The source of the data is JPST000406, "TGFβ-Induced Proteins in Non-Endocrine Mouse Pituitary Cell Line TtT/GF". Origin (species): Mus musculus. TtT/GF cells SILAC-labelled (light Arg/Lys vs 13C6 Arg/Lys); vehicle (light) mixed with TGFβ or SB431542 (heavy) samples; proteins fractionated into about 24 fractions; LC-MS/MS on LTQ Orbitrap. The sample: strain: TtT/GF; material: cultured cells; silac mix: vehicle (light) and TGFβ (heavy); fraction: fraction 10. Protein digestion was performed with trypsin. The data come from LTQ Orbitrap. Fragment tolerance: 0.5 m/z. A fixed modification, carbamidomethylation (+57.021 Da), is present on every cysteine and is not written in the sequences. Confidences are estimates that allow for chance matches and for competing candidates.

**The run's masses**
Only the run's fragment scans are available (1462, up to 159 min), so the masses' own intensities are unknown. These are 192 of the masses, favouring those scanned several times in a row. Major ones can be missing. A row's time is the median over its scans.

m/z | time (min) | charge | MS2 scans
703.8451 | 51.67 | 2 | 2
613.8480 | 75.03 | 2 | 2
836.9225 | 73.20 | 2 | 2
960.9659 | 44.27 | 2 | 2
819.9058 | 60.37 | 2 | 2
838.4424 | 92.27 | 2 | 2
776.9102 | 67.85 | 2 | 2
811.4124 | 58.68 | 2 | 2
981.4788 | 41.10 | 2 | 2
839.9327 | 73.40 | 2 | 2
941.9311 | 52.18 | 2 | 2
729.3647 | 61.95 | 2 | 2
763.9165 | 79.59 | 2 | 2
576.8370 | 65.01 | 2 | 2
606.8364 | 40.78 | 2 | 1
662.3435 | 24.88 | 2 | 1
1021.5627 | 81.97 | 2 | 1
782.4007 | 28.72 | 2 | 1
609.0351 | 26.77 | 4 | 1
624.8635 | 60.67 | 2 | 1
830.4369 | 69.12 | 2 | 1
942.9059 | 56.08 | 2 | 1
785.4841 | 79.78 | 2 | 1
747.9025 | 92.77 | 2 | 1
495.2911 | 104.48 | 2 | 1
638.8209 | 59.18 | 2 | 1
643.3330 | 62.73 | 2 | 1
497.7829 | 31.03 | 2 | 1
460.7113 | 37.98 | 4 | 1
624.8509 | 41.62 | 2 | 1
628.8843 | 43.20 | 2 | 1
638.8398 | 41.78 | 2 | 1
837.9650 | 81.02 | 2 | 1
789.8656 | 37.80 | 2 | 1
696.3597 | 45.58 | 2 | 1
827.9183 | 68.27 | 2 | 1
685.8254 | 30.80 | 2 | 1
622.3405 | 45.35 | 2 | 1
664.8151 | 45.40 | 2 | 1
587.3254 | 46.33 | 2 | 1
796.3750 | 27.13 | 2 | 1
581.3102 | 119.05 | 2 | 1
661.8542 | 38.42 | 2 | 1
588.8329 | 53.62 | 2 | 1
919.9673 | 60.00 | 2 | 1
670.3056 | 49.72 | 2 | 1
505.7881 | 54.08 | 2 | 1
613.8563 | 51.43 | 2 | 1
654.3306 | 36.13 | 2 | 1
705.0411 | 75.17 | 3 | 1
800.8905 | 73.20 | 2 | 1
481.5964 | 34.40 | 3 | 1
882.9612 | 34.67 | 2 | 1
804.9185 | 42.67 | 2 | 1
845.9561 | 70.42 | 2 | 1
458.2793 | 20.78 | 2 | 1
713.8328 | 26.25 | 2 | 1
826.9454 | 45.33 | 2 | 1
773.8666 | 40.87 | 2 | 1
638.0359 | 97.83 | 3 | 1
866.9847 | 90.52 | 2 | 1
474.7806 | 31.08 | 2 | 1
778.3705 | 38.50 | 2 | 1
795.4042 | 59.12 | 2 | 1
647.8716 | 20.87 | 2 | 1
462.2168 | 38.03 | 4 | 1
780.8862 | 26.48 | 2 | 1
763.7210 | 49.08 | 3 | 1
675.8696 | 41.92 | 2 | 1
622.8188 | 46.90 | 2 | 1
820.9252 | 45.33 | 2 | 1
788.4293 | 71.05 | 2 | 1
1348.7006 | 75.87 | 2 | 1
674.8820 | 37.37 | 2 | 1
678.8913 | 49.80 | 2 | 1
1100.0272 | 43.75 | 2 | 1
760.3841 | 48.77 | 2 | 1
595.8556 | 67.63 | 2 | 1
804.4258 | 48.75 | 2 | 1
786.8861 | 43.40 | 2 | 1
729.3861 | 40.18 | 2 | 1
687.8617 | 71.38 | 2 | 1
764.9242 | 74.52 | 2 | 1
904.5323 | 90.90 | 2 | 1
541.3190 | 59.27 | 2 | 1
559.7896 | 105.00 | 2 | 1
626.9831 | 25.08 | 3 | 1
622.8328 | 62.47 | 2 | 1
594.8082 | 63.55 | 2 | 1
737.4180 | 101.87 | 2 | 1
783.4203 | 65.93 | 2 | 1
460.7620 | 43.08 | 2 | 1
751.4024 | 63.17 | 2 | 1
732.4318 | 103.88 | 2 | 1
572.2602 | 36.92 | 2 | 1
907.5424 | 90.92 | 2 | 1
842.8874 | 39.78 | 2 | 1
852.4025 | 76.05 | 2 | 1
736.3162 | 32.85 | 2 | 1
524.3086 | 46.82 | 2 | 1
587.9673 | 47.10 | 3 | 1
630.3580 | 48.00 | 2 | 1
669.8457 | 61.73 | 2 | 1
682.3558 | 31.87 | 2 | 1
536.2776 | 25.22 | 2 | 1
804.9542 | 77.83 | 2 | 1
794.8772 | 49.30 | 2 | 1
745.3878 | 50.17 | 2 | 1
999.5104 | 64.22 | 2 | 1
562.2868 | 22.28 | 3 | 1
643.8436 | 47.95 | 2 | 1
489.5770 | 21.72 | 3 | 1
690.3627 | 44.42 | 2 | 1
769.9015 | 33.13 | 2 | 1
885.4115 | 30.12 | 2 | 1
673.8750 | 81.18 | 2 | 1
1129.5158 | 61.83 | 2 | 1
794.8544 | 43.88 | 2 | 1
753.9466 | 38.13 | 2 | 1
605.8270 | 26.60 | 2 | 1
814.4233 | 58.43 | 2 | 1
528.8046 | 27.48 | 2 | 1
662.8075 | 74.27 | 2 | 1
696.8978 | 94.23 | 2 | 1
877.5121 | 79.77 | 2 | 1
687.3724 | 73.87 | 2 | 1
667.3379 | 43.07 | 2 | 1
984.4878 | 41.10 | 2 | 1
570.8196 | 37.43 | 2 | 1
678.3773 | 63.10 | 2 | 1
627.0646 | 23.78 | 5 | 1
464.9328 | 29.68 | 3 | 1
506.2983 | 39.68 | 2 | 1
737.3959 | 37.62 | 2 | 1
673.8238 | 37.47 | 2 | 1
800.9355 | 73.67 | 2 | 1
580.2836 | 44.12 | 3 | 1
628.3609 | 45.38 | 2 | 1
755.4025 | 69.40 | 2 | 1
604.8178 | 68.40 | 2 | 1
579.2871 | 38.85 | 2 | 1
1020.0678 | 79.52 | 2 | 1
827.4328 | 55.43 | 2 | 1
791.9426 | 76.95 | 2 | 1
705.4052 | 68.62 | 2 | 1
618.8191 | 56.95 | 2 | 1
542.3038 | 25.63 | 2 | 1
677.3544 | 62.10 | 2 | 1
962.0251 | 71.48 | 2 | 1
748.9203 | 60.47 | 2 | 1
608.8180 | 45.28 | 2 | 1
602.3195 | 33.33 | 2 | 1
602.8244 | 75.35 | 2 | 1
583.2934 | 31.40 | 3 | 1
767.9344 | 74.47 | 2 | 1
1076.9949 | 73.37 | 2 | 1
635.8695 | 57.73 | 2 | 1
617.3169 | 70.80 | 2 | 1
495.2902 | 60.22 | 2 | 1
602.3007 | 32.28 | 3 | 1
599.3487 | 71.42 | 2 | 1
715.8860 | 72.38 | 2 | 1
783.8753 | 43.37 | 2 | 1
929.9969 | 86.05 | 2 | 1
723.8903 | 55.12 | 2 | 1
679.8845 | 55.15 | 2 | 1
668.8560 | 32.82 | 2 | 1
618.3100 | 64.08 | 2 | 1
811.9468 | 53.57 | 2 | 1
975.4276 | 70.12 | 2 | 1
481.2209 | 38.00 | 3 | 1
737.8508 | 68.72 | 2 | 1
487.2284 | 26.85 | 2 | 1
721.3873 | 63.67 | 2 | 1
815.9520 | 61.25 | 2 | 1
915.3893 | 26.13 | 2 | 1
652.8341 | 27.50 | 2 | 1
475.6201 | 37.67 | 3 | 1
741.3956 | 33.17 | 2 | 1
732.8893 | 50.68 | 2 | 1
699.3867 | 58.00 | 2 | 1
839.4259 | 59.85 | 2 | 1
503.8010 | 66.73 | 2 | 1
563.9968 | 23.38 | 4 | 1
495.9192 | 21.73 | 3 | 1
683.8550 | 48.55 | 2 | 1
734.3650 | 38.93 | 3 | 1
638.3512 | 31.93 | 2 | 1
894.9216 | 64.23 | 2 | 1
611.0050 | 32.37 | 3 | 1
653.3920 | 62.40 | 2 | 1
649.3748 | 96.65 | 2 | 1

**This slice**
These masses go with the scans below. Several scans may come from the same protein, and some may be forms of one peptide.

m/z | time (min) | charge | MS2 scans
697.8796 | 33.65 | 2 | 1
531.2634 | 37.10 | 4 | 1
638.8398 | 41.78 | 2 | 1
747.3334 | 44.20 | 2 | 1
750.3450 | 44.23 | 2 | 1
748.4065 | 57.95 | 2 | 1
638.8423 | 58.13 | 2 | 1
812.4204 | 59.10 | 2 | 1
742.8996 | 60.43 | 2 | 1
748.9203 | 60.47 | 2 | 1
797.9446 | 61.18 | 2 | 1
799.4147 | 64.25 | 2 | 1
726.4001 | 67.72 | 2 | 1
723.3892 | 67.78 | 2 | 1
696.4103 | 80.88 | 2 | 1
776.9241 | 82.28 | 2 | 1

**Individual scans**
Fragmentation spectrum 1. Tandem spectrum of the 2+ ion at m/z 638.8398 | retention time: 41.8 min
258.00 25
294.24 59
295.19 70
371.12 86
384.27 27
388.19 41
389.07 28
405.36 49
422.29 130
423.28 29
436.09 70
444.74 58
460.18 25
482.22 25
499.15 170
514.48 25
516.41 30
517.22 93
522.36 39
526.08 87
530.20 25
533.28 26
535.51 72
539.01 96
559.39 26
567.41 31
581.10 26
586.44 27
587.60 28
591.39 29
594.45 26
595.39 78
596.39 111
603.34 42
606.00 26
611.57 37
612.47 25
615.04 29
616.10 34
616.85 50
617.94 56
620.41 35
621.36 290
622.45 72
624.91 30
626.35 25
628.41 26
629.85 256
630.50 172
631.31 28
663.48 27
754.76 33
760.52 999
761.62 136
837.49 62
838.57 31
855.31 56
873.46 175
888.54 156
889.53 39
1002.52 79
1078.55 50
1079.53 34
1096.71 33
Candidates: {"EAGMQPQLQIR(+6.02)": "near certain, 99%"}
Assignments:
mz,ion
294.24,y2
422.29,y3
535.51,y4
663.48,y5
760.52,y6
888.54,y7
444.74,y7++
539.01,y9++
517.22,b5
405.36,y3-NH3
1002.52,y8-NH3
371.12,b4-H2O
499.15,b5-H2O
596.39,b6-H2O
837.49,b8-H2O
1078.55,b10-H2O
629.85,prec-H2O++
423.28,y3 13C
761.62,y6 13C
838.57,b8-H2O 13C
889.53,y7 13C

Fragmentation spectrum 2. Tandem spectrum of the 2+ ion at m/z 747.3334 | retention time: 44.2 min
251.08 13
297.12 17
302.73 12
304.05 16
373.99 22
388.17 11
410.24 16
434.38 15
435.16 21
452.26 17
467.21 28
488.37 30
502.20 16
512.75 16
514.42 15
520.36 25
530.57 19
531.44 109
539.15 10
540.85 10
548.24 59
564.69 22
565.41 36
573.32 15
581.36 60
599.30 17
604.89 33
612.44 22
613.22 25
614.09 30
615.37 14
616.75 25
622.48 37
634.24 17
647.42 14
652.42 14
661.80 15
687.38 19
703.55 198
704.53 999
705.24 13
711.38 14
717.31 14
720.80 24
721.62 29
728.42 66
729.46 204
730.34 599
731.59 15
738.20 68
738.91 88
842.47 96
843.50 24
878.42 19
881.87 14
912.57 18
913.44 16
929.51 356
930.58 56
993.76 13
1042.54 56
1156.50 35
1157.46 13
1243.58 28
Candidates: {"YSSNLSNFNYER": "near certain, 99%"}
Assignments:
mz,ion
467.21,y3
581.36,y4
728.42,y5
842.47,y6
929.51,y7
1042.54,y8
1156.50,y9
1243.58,y10
622.48,y10++
565.41,b5
652.42,b6
435.16,b4-NH3
548.24,b5-NH3
843.50,y6 13C
930.58,y7 13C
1157.46,y9 13C

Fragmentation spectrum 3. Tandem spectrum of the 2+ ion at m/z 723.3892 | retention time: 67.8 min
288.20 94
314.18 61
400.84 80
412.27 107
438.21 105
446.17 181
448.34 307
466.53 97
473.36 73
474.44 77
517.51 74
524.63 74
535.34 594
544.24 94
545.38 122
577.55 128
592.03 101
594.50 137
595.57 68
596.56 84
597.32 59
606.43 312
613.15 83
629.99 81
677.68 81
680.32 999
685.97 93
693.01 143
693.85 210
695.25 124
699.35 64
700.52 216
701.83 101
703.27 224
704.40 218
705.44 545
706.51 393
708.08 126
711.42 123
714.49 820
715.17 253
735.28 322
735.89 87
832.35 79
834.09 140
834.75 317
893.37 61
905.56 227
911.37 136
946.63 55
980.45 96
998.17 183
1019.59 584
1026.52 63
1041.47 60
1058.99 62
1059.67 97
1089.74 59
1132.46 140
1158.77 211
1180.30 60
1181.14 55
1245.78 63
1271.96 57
Candidates: {"SLLINAVEASCIR": "near certain, 99%"}
Assignments:
mz,ion
288.20,y2
448.34,y3
535.34,y4
606.43,y5
735.28,y6
834.75,y7
905.56,y8
1019.59,y9
1132.46,y10
1245.78,y11
680.32,y12++
314.18,b3
711.42,b7
1158.77,b11
1271.96,b12
517.51,y4-H2O
524.63,b5-NH3
594.50,b6-H2O
714.49,prec-H2O++
595.57,b6-H2O 13C

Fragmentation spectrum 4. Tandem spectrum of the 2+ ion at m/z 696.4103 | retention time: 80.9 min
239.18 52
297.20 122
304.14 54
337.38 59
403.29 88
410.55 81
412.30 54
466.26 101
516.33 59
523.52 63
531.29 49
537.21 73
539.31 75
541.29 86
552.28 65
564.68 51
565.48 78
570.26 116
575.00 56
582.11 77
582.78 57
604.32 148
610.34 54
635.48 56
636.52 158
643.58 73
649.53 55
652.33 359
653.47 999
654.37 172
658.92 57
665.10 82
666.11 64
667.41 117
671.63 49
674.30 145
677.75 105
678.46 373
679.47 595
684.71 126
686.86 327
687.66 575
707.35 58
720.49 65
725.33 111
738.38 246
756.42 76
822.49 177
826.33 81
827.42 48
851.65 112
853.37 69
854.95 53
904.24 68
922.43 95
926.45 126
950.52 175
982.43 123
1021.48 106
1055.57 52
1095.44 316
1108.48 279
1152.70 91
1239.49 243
Candidates: {"TALALAIAQELGSK(+6.02)": "near certain, 99%"}
Assignments:
mz,ion
297.20,y3
539.31,y5
667.41,y6
738.38,y7
851.65,y8
922.43,y9
610.34,y12++
541.29,b6
725.33,b8
853.37,b9
982.43,b10
1095.44,b11
1152.70,b12
1239.49,b13
720.49,y7-H2O
707.35,b8-H2O
687.66,prec-H2O++

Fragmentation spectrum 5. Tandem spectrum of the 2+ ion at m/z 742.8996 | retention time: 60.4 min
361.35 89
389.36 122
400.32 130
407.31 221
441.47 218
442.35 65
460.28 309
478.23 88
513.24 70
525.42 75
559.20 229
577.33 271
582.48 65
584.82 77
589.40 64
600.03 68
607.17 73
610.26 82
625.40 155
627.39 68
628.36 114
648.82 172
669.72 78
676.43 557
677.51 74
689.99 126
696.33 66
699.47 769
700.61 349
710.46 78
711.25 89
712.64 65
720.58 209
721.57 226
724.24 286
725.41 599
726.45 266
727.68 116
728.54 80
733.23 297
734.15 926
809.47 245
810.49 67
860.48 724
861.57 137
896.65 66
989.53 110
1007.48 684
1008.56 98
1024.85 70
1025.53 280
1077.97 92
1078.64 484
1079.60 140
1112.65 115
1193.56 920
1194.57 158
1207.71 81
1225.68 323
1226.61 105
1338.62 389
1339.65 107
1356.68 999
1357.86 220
Candidates: {"KYDAFLASESLIK": "near certain, 99%"}
Assignments:
mz,ion
460.28,y4
589.40,y5
676.43,y6
860.48,y8
1007.48,y9
1078.64,y10
1193.56,y11
1356.68,y12
407.31,b3
478.23,b4
625.40,b5
809.47,b7
896.65,b8
1025.53,b9
513.24,b9++
1112.65,b10
1225.68,b11
1338.62,b12
989.53,y9-H2O
607.17,b5-H2O
710.46,a6
734.15,prec-H2O++
677.51,y6 13C
810.49,b7 13C
861.57,y8 13C
1008.56,y9 13C
1079.60,y10 13C
1194.57,y11 13C
1226.61,b11 13C
1357.86,y12 13C

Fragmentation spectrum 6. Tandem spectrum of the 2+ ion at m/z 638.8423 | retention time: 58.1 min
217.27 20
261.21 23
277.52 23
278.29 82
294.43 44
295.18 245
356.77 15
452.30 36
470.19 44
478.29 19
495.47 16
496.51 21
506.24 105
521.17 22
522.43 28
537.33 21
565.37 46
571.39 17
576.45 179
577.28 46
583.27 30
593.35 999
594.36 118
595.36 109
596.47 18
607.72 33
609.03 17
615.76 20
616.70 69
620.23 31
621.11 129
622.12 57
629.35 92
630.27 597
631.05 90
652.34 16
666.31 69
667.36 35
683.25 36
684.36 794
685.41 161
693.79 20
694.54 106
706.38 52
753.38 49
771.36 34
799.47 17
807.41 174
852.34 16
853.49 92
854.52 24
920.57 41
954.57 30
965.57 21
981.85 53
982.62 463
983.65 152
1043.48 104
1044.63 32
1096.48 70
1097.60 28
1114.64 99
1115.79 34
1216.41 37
Candidates: {"R(+6.02)APFDLFENR(+6.02)": "near certain, 99%"}
Assignments:
mz,ion
295.18,y2
571.39,y4
684.36,y5
1043.48,y8
522.43,y8++
1114.64,y9
478.29,b4
593.35,b5
706.38,b6
853.49,b7
982.62,b8
666.31,y5-H2O
217.27,b2-NH3
576.45,b5-NH3
965.57,b8-NH3
565.37,a5
954.57,a8
630.27,prec-H2O++
577.28,b5-NH3 13C
594.36,b5 13C
685.41,y5 13C
854.52,b7 13C
983.65,b8 13C
1044.63,y8 13C
1115.79,y9 13C

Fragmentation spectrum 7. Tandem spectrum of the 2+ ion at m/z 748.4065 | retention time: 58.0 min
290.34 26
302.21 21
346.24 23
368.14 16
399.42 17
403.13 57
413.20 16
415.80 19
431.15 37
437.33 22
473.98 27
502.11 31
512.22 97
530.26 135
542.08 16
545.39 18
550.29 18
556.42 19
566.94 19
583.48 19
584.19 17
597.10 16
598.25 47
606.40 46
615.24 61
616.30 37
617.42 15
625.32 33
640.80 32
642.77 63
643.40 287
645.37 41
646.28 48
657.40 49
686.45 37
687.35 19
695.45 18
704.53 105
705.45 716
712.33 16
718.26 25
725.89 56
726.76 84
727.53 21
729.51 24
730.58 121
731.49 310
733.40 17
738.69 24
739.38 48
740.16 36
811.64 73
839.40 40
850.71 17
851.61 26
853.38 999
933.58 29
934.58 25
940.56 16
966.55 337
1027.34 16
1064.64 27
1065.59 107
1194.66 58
Candidates: {"MGLEVIPVTSTTNK(+6.02)": "near certain, 99%"}
Assignments:
mz,ion
657.40,y6
853.38,y8
966.55,y9
1065.59,y10
1194.66,y11
302.21,b3
431.15,b4
530.26,b5
643.40,b6
839.40,b8
413.20,b4-H2O
512.22,b5-H2O
625.32,b6-H2O
403.13,a4

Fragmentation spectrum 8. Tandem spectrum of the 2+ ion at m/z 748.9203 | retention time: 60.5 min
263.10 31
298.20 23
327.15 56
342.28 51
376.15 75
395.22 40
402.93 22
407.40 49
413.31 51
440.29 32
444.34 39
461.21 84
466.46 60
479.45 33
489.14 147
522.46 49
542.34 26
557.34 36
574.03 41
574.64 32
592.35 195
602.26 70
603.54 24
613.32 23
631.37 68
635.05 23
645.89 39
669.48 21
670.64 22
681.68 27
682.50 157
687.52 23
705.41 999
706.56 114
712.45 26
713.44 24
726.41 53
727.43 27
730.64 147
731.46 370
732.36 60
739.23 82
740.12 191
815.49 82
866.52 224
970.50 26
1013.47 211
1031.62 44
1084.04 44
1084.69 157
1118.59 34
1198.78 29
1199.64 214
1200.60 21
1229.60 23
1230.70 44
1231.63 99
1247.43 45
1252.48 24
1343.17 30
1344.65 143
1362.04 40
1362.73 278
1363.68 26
Candidates: {"K(+6.02)YDAFLASESLIK(+6.02)": "near certain, 99%"}
Assignments:
mz,ion
466.46,y4
682.50,y6
866.52,y8
1084.69,y10
1199.64,y11
1362.73,y12
298.20,b2
413.31,b3
631.37,b5
815.49,b7
1031.62,b9
1118.59,b10
1231.63,b11
1344.65,b12
395.22,b3-H2O
613.32,b5-H2O
726.41,b6-H2O
1013.47,b9-H2O or y9
740.12,prec-H2O++
1200.60,y11 13C
1363.68,y12 13C

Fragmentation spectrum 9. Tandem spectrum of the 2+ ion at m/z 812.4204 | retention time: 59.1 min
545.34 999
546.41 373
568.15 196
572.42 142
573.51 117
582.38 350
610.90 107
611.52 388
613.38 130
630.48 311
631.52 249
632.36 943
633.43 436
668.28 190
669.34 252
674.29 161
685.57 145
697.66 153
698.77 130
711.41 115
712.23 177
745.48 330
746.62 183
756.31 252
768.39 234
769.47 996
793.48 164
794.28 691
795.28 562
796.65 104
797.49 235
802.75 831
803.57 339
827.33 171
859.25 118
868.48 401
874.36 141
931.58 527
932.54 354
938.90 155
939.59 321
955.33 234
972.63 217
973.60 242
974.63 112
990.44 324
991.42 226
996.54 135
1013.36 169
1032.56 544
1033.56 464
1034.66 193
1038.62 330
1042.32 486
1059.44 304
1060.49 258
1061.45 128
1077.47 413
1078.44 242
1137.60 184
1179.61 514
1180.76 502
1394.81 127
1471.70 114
Candidates: {"TNLSAVVAAQSNWEK(+6.02)": "near certain, 99%"}
Assignments:
mz,ion
582.38,y4
669.34,y5
797.49,y6
868.48,y7
939.59,y8
1038.62,y9
1137.60,y10
685.57,b7
1471.70,b14

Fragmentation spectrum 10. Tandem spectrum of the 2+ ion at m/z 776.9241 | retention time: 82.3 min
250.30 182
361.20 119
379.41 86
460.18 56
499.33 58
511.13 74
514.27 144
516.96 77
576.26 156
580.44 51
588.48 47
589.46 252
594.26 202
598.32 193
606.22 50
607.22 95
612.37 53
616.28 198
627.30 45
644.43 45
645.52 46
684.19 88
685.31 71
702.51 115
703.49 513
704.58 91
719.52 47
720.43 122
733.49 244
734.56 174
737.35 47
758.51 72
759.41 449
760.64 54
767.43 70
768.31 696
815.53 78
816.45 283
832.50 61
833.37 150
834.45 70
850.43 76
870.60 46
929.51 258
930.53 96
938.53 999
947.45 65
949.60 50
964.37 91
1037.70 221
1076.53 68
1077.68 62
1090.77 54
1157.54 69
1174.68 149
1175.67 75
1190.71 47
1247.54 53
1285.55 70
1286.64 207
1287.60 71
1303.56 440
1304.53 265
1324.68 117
Candidates: {"FSAGNFLINPLEPK(+6.02)": "near certain, 99%"}
Assignments:
mz,ion
250.30,y2
379.41,y3
589.46,y5
703.49,y6
816.45,y7
929.51,y8
1190.71,y10
737.35,b7
850.43,b8
964.37,b9
1174.68,b11
1303.56,b12
361.20,y3-H2O
460.18,b5-NH3
606.22,b6-H2O
607.22,b6-NH3
719.52,b7-H2O
720.43,b7-NH3
832.50,b8-H2O
833.37,b8-NH3
947.45,b9-NH3
1157.54,b11-NH3
1286.64,b12-NH3
768.31,prec-H2O++
704.58,y6 13C
834.45,b8-NH3 13C
930.53,y8 13C
1175.67,b11 13C
1287.60,b12-NH3 13C
1304.53,b12 13C

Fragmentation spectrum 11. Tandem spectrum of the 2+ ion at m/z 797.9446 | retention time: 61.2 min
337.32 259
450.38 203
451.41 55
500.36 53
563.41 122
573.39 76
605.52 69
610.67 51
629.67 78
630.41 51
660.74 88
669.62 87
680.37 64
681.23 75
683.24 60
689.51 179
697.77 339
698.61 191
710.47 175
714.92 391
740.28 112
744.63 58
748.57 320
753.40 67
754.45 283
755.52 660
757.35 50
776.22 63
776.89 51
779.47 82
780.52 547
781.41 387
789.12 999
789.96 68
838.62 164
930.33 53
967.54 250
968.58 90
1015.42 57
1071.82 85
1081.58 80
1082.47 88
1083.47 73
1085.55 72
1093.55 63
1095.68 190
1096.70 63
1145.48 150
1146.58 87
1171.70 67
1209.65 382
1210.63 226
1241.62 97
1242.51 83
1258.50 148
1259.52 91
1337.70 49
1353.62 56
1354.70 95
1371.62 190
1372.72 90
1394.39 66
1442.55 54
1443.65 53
Candidates: {"VTGQNQEQFLLLAK(+6.02)": "near certain, 99%"}
Assignments:
mz,ion
337.32,y3
450.38,y4
563.41,y5
710.47,y6
838.62,y7
967.54,y8
1095.68,y9
1209.65,y10
605.52,y10++
1337.70,y11
669.62,y11++
697.77,y12++
748.57,y13++
500.36,b5
757.35,b7
1145.48,b10
1258.50,b11
1371.62,b12
1442.55,b13
740.28,b7-NH3
1015.42,b9-NH3
1241.62,b11-NH3
1353.62,b12-H2O
1354.70,b12-NH3
789.12,prec-H2O++
451.41,y4 13C
968.58,y8 13C
1096.70,y9 13C
1146.58,b10 13C
1210.63,y10 13C
1242.51,b11-NH3 13C
1259.52,b11 13C
1372.72,b12 13C
1443.65,b13 13C

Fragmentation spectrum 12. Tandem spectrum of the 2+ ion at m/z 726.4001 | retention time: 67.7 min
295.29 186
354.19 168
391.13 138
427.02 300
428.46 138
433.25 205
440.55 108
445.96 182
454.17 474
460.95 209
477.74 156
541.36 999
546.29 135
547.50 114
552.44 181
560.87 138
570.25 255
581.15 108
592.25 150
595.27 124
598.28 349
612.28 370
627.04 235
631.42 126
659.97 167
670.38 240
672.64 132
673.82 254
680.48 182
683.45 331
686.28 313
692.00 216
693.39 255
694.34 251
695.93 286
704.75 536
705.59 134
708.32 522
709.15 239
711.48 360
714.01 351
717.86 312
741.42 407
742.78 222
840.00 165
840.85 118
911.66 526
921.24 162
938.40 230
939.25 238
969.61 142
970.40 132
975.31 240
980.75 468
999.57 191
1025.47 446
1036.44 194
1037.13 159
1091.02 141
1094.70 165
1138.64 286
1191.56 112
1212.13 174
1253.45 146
Compared with scan 3, the neutral mass is about 6.02 Da heavier. The peaks in common include that scan's b7. Shifted by that mass: scan 3's y3 to 454.17, y5 to 612.28, y6 to 741.42, y9 to 1025.47, y10 to 1138.64.
Candidates: {"SLLINAVEASCIR(+6.02)": "near certain, 99%"}
Assignments:
mz,ion
454.17,y3
612.28,y5
741.42,y6
1025.47,y9
1138.64,y10
711.48,b7
693.39,b7-H2O
541.36,y4 or b5
595.27,y5-NH3 or b6-NH3
911.66,y8 or b9
717.86,prec-H2O++

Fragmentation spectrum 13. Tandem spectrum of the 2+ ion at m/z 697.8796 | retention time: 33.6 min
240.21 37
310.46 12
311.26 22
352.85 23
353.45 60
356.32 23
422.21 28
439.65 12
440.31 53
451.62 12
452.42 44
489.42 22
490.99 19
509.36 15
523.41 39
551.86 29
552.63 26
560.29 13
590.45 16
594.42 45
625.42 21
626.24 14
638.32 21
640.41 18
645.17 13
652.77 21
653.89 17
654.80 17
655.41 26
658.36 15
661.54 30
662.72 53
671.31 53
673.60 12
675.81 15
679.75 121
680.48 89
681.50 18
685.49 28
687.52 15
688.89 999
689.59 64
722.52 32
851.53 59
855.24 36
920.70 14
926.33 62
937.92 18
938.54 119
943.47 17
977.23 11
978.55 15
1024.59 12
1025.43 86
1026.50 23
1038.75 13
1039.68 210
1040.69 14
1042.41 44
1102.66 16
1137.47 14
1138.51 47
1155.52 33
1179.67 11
Candidates: {"QGGITSEQAAVISK(+6.02)": "near certain, 99%"}
Assignments:
mz,ion
240.21,y2
452.42,y4
523.41,y5
594.42,y6
722.52,y7
851.53,y8
938.54,y9
1039.68,y10
356.32,b4
943.47,b10
1042.41,b11
1155.52,b12
440.31,b5-NH3
655.41,b7-H2O
1025.43,b11-NH3
1138.51,b12-NH3
688.89,prec-H2O++
1026.50,b11-NH3 13C
1040.69,y10 13C

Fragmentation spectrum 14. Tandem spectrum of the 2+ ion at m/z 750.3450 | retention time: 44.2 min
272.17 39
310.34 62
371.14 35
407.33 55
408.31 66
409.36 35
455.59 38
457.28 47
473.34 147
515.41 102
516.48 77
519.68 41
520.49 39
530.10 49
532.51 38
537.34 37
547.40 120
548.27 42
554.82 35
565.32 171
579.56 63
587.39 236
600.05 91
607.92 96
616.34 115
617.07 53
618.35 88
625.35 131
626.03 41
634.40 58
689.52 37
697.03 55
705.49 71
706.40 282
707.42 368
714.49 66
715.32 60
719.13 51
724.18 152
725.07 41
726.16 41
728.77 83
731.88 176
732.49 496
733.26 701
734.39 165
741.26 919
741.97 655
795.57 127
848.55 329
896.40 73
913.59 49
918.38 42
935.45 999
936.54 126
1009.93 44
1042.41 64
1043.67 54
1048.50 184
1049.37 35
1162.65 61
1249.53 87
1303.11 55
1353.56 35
Compared with scan 2, this peptide measures about 6.02 Da heavier. The peaks in common include that scan's b5. Moved by the same mass: scan 2's y3 to 473.34, y4 to 587.39, y6 to 848.55, y7 to 935.45, y8 to 1048.50.
Candidates: {"YSSNLSNFNYER(+6.02)": "near certain, 99%"}
Assignments:
mz,ion
473.34,y3
587.39,y4
848.55,y6
935.45,y7
1048.50,y8
1249.53,y10
625.35,y10++
565.32,b5
913.59,b8
918.38,y7-NH3
616.34,y10-H2O++
547.40,b5-H2O
634.40,b6-H2O
896.40,b8-NH3
537.34,a5
741.26,prec-H2O++
936.54,y7 13C
1049.37,y8 13C

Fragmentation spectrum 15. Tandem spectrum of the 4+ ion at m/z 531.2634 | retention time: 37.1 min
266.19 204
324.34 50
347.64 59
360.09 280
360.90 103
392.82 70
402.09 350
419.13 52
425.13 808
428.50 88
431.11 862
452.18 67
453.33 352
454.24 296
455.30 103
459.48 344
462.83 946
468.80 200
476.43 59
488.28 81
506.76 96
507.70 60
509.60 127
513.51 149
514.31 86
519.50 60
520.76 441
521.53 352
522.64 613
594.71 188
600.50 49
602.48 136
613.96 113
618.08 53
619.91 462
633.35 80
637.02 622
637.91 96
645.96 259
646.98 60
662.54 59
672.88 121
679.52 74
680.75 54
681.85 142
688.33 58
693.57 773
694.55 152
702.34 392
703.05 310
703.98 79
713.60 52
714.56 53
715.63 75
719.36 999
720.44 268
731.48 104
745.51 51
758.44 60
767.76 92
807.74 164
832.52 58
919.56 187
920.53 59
Candidates: {"HGEQHEGQHYSIPLQDLK(+6.02)": "near certain, 99%"}
Assignments:
mz,ion
266.19,y2
719.36,y6
832.52,y7
919.56,y8
703.05,y12++
767.76,y13++
452.18,b4
520.76,b9++
602.48,b10++
402.09,b10+++
645.96,b11++
431.11,b11+++
702.34,b12++
807.74,b14++
619.91,b16+++
360.09,b6++ or y6++
720.44,y6 13C
920.53,y8 13C

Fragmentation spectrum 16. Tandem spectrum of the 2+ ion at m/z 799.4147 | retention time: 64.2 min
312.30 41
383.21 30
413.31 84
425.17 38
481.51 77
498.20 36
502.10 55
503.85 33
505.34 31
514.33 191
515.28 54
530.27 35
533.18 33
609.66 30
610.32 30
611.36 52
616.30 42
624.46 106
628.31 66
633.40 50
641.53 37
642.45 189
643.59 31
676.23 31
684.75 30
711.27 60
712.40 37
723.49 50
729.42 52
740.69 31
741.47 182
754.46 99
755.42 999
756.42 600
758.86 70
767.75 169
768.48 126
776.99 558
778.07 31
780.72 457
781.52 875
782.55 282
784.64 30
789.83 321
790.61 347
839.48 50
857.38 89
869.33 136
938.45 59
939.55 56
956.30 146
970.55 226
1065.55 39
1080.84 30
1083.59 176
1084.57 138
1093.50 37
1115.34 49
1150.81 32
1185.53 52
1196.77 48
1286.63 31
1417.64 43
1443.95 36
Candidates: {"DNTALLTQVQTTMR(+6.02)": "near certain, 99%"}
Assignments:
mz,ion
312.30,y2
413.31,y3
514.33,y4
642.45,y5
741.47,y6
869.33,y7
970.55,y8
1083.59,y9
1196.77,y10
628.31,b6
729.42,b7
857.38,b8
956.30,b9
1185.53,b11
1286.63,b12
1417.64,b13
624.46,y5-H2O
723.49,y6-H2O
1065.55,y9-H2O
498.20,b5-NH3
610.32,b6-H2O
611.36,b6-NH3
711.27,b7-H2O
839.48,b8-H2O
938.45,b9-H2O
790.61,prec-H2O++
643.59,y5 13C

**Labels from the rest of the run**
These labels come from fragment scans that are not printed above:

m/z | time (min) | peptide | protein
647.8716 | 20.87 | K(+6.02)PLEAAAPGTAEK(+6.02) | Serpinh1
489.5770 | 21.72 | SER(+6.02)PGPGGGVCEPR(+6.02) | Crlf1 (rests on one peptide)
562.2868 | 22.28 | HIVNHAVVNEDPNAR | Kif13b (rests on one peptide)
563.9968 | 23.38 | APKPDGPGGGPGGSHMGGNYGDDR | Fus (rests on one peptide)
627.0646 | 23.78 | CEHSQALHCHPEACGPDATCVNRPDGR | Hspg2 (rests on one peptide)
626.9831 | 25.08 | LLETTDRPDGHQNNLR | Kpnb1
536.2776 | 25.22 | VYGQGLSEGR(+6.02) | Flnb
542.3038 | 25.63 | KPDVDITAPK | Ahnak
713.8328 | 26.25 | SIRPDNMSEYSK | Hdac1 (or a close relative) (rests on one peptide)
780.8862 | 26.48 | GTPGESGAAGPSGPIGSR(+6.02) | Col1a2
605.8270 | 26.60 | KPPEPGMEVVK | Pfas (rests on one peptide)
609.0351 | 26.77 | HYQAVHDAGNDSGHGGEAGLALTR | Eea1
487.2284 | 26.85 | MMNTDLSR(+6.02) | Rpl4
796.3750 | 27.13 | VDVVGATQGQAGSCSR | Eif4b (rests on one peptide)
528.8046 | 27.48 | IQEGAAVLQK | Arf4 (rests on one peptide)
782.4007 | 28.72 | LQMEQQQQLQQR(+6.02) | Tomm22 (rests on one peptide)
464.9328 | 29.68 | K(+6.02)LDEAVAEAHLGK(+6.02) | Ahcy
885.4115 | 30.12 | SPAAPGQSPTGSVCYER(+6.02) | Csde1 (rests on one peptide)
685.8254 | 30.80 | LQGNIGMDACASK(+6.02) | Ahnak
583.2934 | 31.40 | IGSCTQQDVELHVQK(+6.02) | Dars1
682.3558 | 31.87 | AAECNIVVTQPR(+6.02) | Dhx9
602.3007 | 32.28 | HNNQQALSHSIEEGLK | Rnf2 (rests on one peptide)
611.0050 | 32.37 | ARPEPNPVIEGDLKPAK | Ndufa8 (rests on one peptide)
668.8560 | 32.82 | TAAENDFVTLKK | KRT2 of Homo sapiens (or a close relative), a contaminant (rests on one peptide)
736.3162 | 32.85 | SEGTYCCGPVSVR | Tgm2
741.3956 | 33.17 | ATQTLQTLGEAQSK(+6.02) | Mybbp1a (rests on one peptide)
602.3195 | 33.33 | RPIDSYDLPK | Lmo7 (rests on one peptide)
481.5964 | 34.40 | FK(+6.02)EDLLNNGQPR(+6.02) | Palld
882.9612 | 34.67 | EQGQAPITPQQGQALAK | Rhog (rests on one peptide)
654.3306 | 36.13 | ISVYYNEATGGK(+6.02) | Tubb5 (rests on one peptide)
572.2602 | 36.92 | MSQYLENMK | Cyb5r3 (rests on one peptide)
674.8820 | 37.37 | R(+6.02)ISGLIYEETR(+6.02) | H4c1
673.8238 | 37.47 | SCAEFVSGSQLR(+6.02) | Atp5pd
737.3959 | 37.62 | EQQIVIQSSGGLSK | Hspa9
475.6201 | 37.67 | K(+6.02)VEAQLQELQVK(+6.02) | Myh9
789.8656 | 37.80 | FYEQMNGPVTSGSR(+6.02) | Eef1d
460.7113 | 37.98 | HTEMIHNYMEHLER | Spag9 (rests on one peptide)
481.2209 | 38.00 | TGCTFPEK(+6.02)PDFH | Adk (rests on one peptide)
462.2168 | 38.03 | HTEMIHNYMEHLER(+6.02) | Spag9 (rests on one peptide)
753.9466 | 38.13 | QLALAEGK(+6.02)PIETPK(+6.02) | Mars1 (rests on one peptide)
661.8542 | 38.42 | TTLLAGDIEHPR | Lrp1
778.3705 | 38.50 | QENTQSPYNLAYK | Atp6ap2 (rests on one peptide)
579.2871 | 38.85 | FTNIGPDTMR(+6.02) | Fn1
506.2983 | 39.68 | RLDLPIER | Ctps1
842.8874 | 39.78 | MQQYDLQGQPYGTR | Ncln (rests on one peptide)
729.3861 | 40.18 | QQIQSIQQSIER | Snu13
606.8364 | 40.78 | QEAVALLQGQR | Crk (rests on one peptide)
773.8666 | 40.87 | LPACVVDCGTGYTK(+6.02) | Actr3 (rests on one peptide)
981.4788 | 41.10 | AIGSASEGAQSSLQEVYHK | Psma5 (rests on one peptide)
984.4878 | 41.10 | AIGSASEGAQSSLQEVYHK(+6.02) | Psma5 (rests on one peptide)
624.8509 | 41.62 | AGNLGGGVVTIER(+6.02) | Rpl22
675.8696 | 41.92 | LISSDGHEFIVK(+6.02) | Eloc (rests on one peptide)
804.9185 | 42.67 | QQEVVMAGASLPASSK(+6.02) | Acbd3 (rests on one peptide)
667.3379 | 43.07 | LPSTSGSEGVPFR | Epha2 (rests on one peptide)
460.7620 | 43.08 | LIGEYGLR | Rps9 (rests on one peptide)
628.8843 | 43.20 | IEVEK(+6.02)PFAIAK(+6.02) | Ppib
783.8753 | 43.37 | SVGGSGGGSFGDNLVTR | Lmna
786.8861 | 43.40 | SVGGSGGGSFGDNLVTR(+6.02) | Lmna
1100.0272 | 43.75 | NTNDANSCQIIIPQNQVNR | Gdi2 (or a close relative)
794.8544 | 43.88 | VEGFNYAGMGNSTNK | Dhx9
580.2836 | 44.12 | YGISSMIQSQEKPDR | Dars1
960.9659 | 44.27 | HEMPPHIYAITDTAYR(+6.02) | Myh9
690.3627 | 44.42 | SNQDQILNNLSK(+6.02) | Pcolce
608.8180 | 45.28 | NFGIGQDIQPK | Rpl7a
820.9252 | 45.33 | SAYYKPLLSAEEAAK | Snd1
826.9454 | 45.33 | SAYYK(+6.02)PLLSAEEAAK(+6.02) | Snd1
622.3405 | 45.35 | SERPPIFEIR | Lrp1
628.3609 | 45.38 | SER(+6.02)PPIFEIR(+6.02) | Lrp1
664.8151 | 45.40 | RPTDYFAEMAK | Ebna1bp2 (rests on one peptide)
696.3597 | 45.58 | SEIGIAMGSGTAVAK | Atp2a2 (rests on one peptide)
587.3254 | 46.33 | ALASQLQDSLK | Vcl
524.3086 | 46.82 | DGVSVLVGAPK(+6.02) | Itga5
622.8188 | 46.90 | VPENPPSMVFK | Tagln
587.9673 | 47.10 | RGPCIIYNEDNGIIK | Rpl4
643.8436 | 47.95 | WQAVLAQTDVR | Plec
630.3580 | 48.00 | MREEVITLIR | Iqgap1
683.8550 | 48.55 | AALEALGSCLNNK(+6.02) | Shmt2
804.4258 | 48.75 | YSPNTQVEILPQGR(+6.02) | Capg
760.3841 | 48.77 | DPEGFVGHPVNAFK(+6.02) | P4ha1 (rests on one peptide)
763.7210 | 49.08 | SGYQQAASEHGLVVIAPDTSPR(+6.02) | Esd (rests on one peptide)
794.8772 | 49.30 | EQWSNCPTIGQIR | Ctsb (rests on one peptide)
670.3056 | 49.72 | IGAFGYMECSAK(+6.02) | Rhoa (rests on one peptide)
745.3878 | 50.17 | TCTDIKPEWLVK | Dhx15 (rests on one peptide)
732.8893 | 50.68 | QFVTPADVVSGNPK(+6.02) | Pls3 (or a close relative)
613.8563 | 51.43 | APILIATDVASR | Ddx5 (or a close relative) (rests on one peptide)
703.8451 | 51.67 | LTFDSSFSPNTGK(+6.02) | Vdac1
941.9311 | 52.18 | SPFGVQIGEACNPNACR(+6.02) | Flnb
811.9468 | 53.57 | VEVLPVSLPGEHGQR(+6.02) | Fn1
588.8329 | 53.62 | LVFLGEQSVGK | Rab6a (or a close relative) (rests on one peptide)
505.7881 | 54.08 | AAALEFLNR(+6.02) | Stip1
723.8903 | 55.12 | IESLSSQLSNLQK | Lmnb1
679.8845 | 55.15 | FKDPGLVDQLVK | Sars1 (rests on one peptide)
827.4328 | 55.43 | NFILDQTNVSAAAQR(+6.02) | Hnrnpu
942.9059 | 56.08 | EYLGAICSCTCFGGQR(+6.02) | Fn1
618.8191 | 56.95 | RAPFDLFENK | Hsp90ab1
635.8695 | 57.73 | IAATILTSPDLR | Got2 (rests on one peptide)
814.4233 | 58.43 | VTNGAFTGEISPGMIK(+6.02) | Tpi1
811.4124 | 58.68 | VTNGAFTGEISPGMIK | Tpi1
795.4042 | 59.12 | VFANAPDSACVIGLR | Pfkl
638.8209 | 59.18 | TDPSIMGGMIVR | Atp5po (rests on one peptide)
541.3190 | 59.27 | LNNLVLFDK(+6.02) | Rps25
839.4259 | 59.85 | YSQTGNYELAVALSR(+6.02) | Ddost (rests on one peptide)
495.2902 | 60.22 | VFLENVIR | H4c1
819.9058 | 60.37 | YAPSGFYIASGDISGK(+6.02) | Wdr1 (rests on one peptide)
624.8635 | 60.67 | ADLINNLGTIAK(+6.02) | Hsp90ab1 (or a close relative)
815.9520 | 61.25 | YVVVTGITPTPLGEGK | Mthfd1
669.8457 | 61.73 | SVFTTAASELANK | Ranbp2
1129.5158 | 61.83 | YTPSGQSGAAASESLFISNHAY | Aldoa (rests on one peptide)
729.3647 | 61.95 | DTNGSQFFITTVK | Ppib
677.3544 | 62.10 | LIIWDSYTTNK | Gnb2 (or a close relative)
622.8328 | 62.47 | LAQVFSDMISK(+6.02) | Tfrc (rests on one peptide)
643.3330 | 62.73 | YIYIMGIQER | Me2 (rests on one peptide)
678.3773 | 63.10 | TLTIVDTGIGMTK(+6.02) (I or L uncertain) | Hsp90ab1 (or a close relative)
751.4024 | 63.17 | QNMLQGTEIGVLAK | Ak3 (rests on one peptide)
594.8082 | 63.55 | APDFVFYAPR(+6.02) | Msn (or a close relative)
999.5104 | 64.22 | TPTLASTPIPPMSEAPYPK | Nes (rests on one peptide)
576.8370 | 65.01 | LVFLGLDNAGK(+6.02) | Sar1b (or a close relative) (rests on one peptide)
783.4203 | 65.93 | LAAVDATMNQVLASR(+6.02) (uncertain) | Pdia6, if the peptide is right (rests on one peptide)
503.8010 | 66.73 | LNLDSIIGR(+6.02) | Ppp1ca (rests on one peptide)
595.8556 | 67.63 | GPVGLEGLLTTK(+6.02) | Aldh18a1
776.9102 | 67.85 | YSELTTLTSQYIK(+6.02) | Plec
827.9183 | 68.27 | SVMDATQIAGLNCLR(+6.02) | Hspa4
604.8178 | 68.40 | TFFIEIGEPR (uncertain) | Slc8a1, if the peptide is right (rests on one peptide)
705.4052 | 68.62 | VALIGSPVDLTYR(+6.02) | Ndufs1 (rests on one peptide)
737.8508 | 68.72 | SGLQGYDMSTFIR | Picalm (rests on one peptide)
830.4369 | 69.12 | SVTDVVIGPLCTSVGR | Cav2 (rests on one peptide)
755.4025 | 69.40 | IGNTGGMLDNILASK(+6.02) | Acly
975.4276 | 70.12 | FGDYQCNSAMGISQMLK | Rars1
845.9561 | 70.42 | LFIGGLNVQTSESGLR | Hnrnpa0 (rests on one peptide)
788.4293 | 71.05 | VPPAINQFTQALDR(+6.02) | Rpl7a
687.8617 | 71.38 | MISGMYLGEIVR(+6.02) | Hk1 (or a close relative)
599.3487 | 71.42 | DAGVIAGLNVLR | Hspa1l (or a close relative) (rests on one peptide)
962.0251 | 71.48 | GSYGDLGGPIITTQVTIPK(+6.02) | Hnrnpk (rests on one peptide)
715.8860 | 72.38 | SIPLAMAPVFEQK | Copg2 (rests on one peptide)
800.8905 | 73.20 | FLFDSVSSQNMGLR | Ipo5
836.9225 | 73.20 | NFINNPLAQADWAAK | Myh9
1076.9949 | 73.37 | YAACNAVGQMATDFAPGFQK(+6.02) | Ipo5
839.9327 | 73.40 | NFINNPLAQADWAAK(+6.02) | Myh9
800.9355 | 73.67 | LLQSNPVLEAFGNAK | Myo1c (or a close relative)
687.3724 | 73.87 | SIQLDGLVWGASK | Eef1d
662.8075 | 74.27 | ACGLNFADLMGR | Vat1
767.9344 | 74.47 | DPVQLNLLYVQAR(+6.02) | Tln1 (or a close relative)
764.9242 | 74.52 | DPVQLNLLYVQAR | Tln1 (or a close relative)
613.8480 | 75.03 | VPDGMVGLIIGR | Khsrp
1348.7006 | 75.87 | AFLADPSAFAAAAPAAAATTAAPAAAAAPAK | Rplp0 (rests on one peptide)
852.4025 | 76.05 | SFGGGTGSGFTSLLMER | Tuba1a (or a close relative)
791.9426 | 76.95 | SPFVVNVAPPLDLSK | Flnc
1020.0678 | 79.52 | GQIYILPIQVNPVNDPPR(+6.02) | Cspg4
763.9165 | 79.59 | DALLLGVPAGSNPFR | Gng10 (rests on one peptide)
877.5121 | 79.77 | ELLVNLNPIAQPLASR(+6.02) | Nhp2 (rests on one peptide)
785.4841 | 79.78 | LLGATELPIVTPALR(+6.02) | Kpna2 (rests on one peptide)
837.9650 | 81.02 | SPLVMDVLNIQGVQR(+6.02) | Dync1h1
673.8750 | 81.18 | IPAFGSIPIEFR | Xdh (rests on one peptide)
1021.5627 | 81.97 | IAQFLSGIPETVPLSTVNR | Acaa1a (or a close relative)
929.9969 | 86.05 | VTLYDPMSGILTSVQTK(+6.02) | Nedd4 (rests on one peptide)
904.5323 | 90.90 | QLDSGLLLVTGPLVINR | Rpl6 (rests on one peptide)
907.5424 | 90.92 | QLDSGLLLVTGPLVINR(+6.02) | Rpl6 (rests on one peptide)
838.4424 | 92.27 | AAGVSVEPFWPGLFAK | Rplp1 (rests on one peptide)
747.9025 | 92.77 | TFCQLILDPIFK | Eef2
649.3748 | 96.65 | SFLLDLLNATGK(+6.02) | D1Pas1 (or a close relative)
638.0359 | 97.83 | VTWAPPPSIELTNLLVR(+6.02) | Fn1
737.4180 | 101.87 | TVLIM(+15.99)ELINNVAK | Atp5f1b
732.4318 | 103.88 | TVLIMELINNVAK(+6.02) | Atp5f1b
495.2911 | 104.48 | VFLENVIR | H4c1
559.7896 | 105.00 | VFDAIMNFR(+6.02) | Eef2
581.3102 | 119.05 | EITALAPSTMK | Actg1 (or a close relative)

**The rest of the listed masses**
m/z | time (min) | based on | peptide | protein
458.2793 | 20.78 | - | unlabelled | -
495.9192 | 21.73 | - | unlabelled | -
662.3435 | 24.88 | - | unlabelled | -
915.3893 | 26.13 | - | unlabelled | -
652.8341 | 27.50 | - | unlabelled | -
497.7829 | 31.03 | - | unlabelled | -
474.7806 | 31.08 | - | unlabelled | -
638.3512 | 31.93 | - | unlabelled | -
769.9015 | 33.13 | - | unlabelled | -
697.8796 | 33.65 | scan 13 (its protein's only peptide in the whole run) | QGGITSEQAAVISK(+6.02) | Commd1 (rests on one peptide)
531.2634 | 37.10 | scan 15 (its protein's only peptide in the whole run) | HGEQHEGQHYSIPLQDLK(+6.02) | Dap3 (rests on one peptide)
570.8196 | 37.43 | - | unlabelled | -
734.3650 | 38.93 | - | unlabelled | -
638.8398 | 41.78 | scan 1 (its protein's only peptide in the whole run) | EAGMQPQLQIR(+6.02) | Hyou1 (rests on one peptide)
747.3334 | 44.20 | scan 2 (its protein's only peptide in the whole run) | YSSNLSNFNYER | Api5 (rests on one peptide)
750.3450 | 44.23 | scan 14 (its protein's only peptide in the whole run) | YSSNLSNFNYER(+6.02) | Api5 (rests on one peptide)
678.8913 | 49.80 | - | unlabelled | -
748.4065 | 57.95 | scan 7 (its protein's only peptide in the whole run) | MGLEVIPVTSTTNK(+6.02) | Fip1l1 (rests on one peptide)
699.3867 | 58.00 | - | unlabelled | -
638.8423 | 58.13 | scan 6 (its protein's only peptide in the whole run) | R(+6.02)APFDLFENR(+6.02) | Hsp90aa1 (rests on one peptide)
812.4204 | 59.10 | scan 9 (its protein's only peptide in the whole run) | TNLSAVVAAQSNWEK(+6.02) | Srp72 (rests on one peptide)
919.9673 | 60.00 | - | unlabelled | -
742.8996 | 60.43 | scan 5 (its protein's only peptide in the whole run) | KYDAFLASESLIK | Rpl10a (rests on one peptide)
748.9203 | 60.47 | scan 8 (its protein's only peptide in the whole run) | K(+6.02)YDAFLASESLIK(+6.02) | Rpl10a (rests on one peptide)
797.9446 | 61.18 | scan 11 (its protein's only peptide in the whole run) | VTGQNQEQFLLLAK(+6.02) | Cops7a (rests on one peptide)
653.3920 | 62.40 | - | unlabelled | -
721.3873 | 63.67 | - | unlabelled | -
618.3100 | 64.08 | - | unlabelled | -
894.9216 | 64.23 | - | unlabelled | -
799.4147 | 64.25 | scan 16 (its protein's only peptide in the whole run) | DNTALLTQVQTTMR(+6.02) | Dctn2 (rests on one peptide)
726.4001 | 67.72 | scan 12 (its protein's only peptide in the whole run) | SLLINAVEASCIR(+6.02) | Pycr1 (or a close relative) (rests on one peptide)
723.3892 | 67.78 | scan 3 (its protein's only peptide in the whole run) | SLLINAVEASCIR | Pycr1 (or a close relative) (rests on one peptide)
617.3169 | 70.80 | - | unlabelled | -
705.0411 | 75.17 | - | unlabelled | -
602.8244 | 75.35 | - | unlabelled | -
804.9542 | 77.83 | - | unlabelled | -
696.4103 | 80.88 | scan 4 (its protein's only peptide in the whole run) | TALALAIAQELGSK(+6.02) | Ruvbl1 (rests on one peptide)
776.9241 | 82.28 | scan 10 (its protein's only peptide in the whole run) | FSAGNFLINPLEPK(+6.02) | Srpk1 (rests on one peptide)
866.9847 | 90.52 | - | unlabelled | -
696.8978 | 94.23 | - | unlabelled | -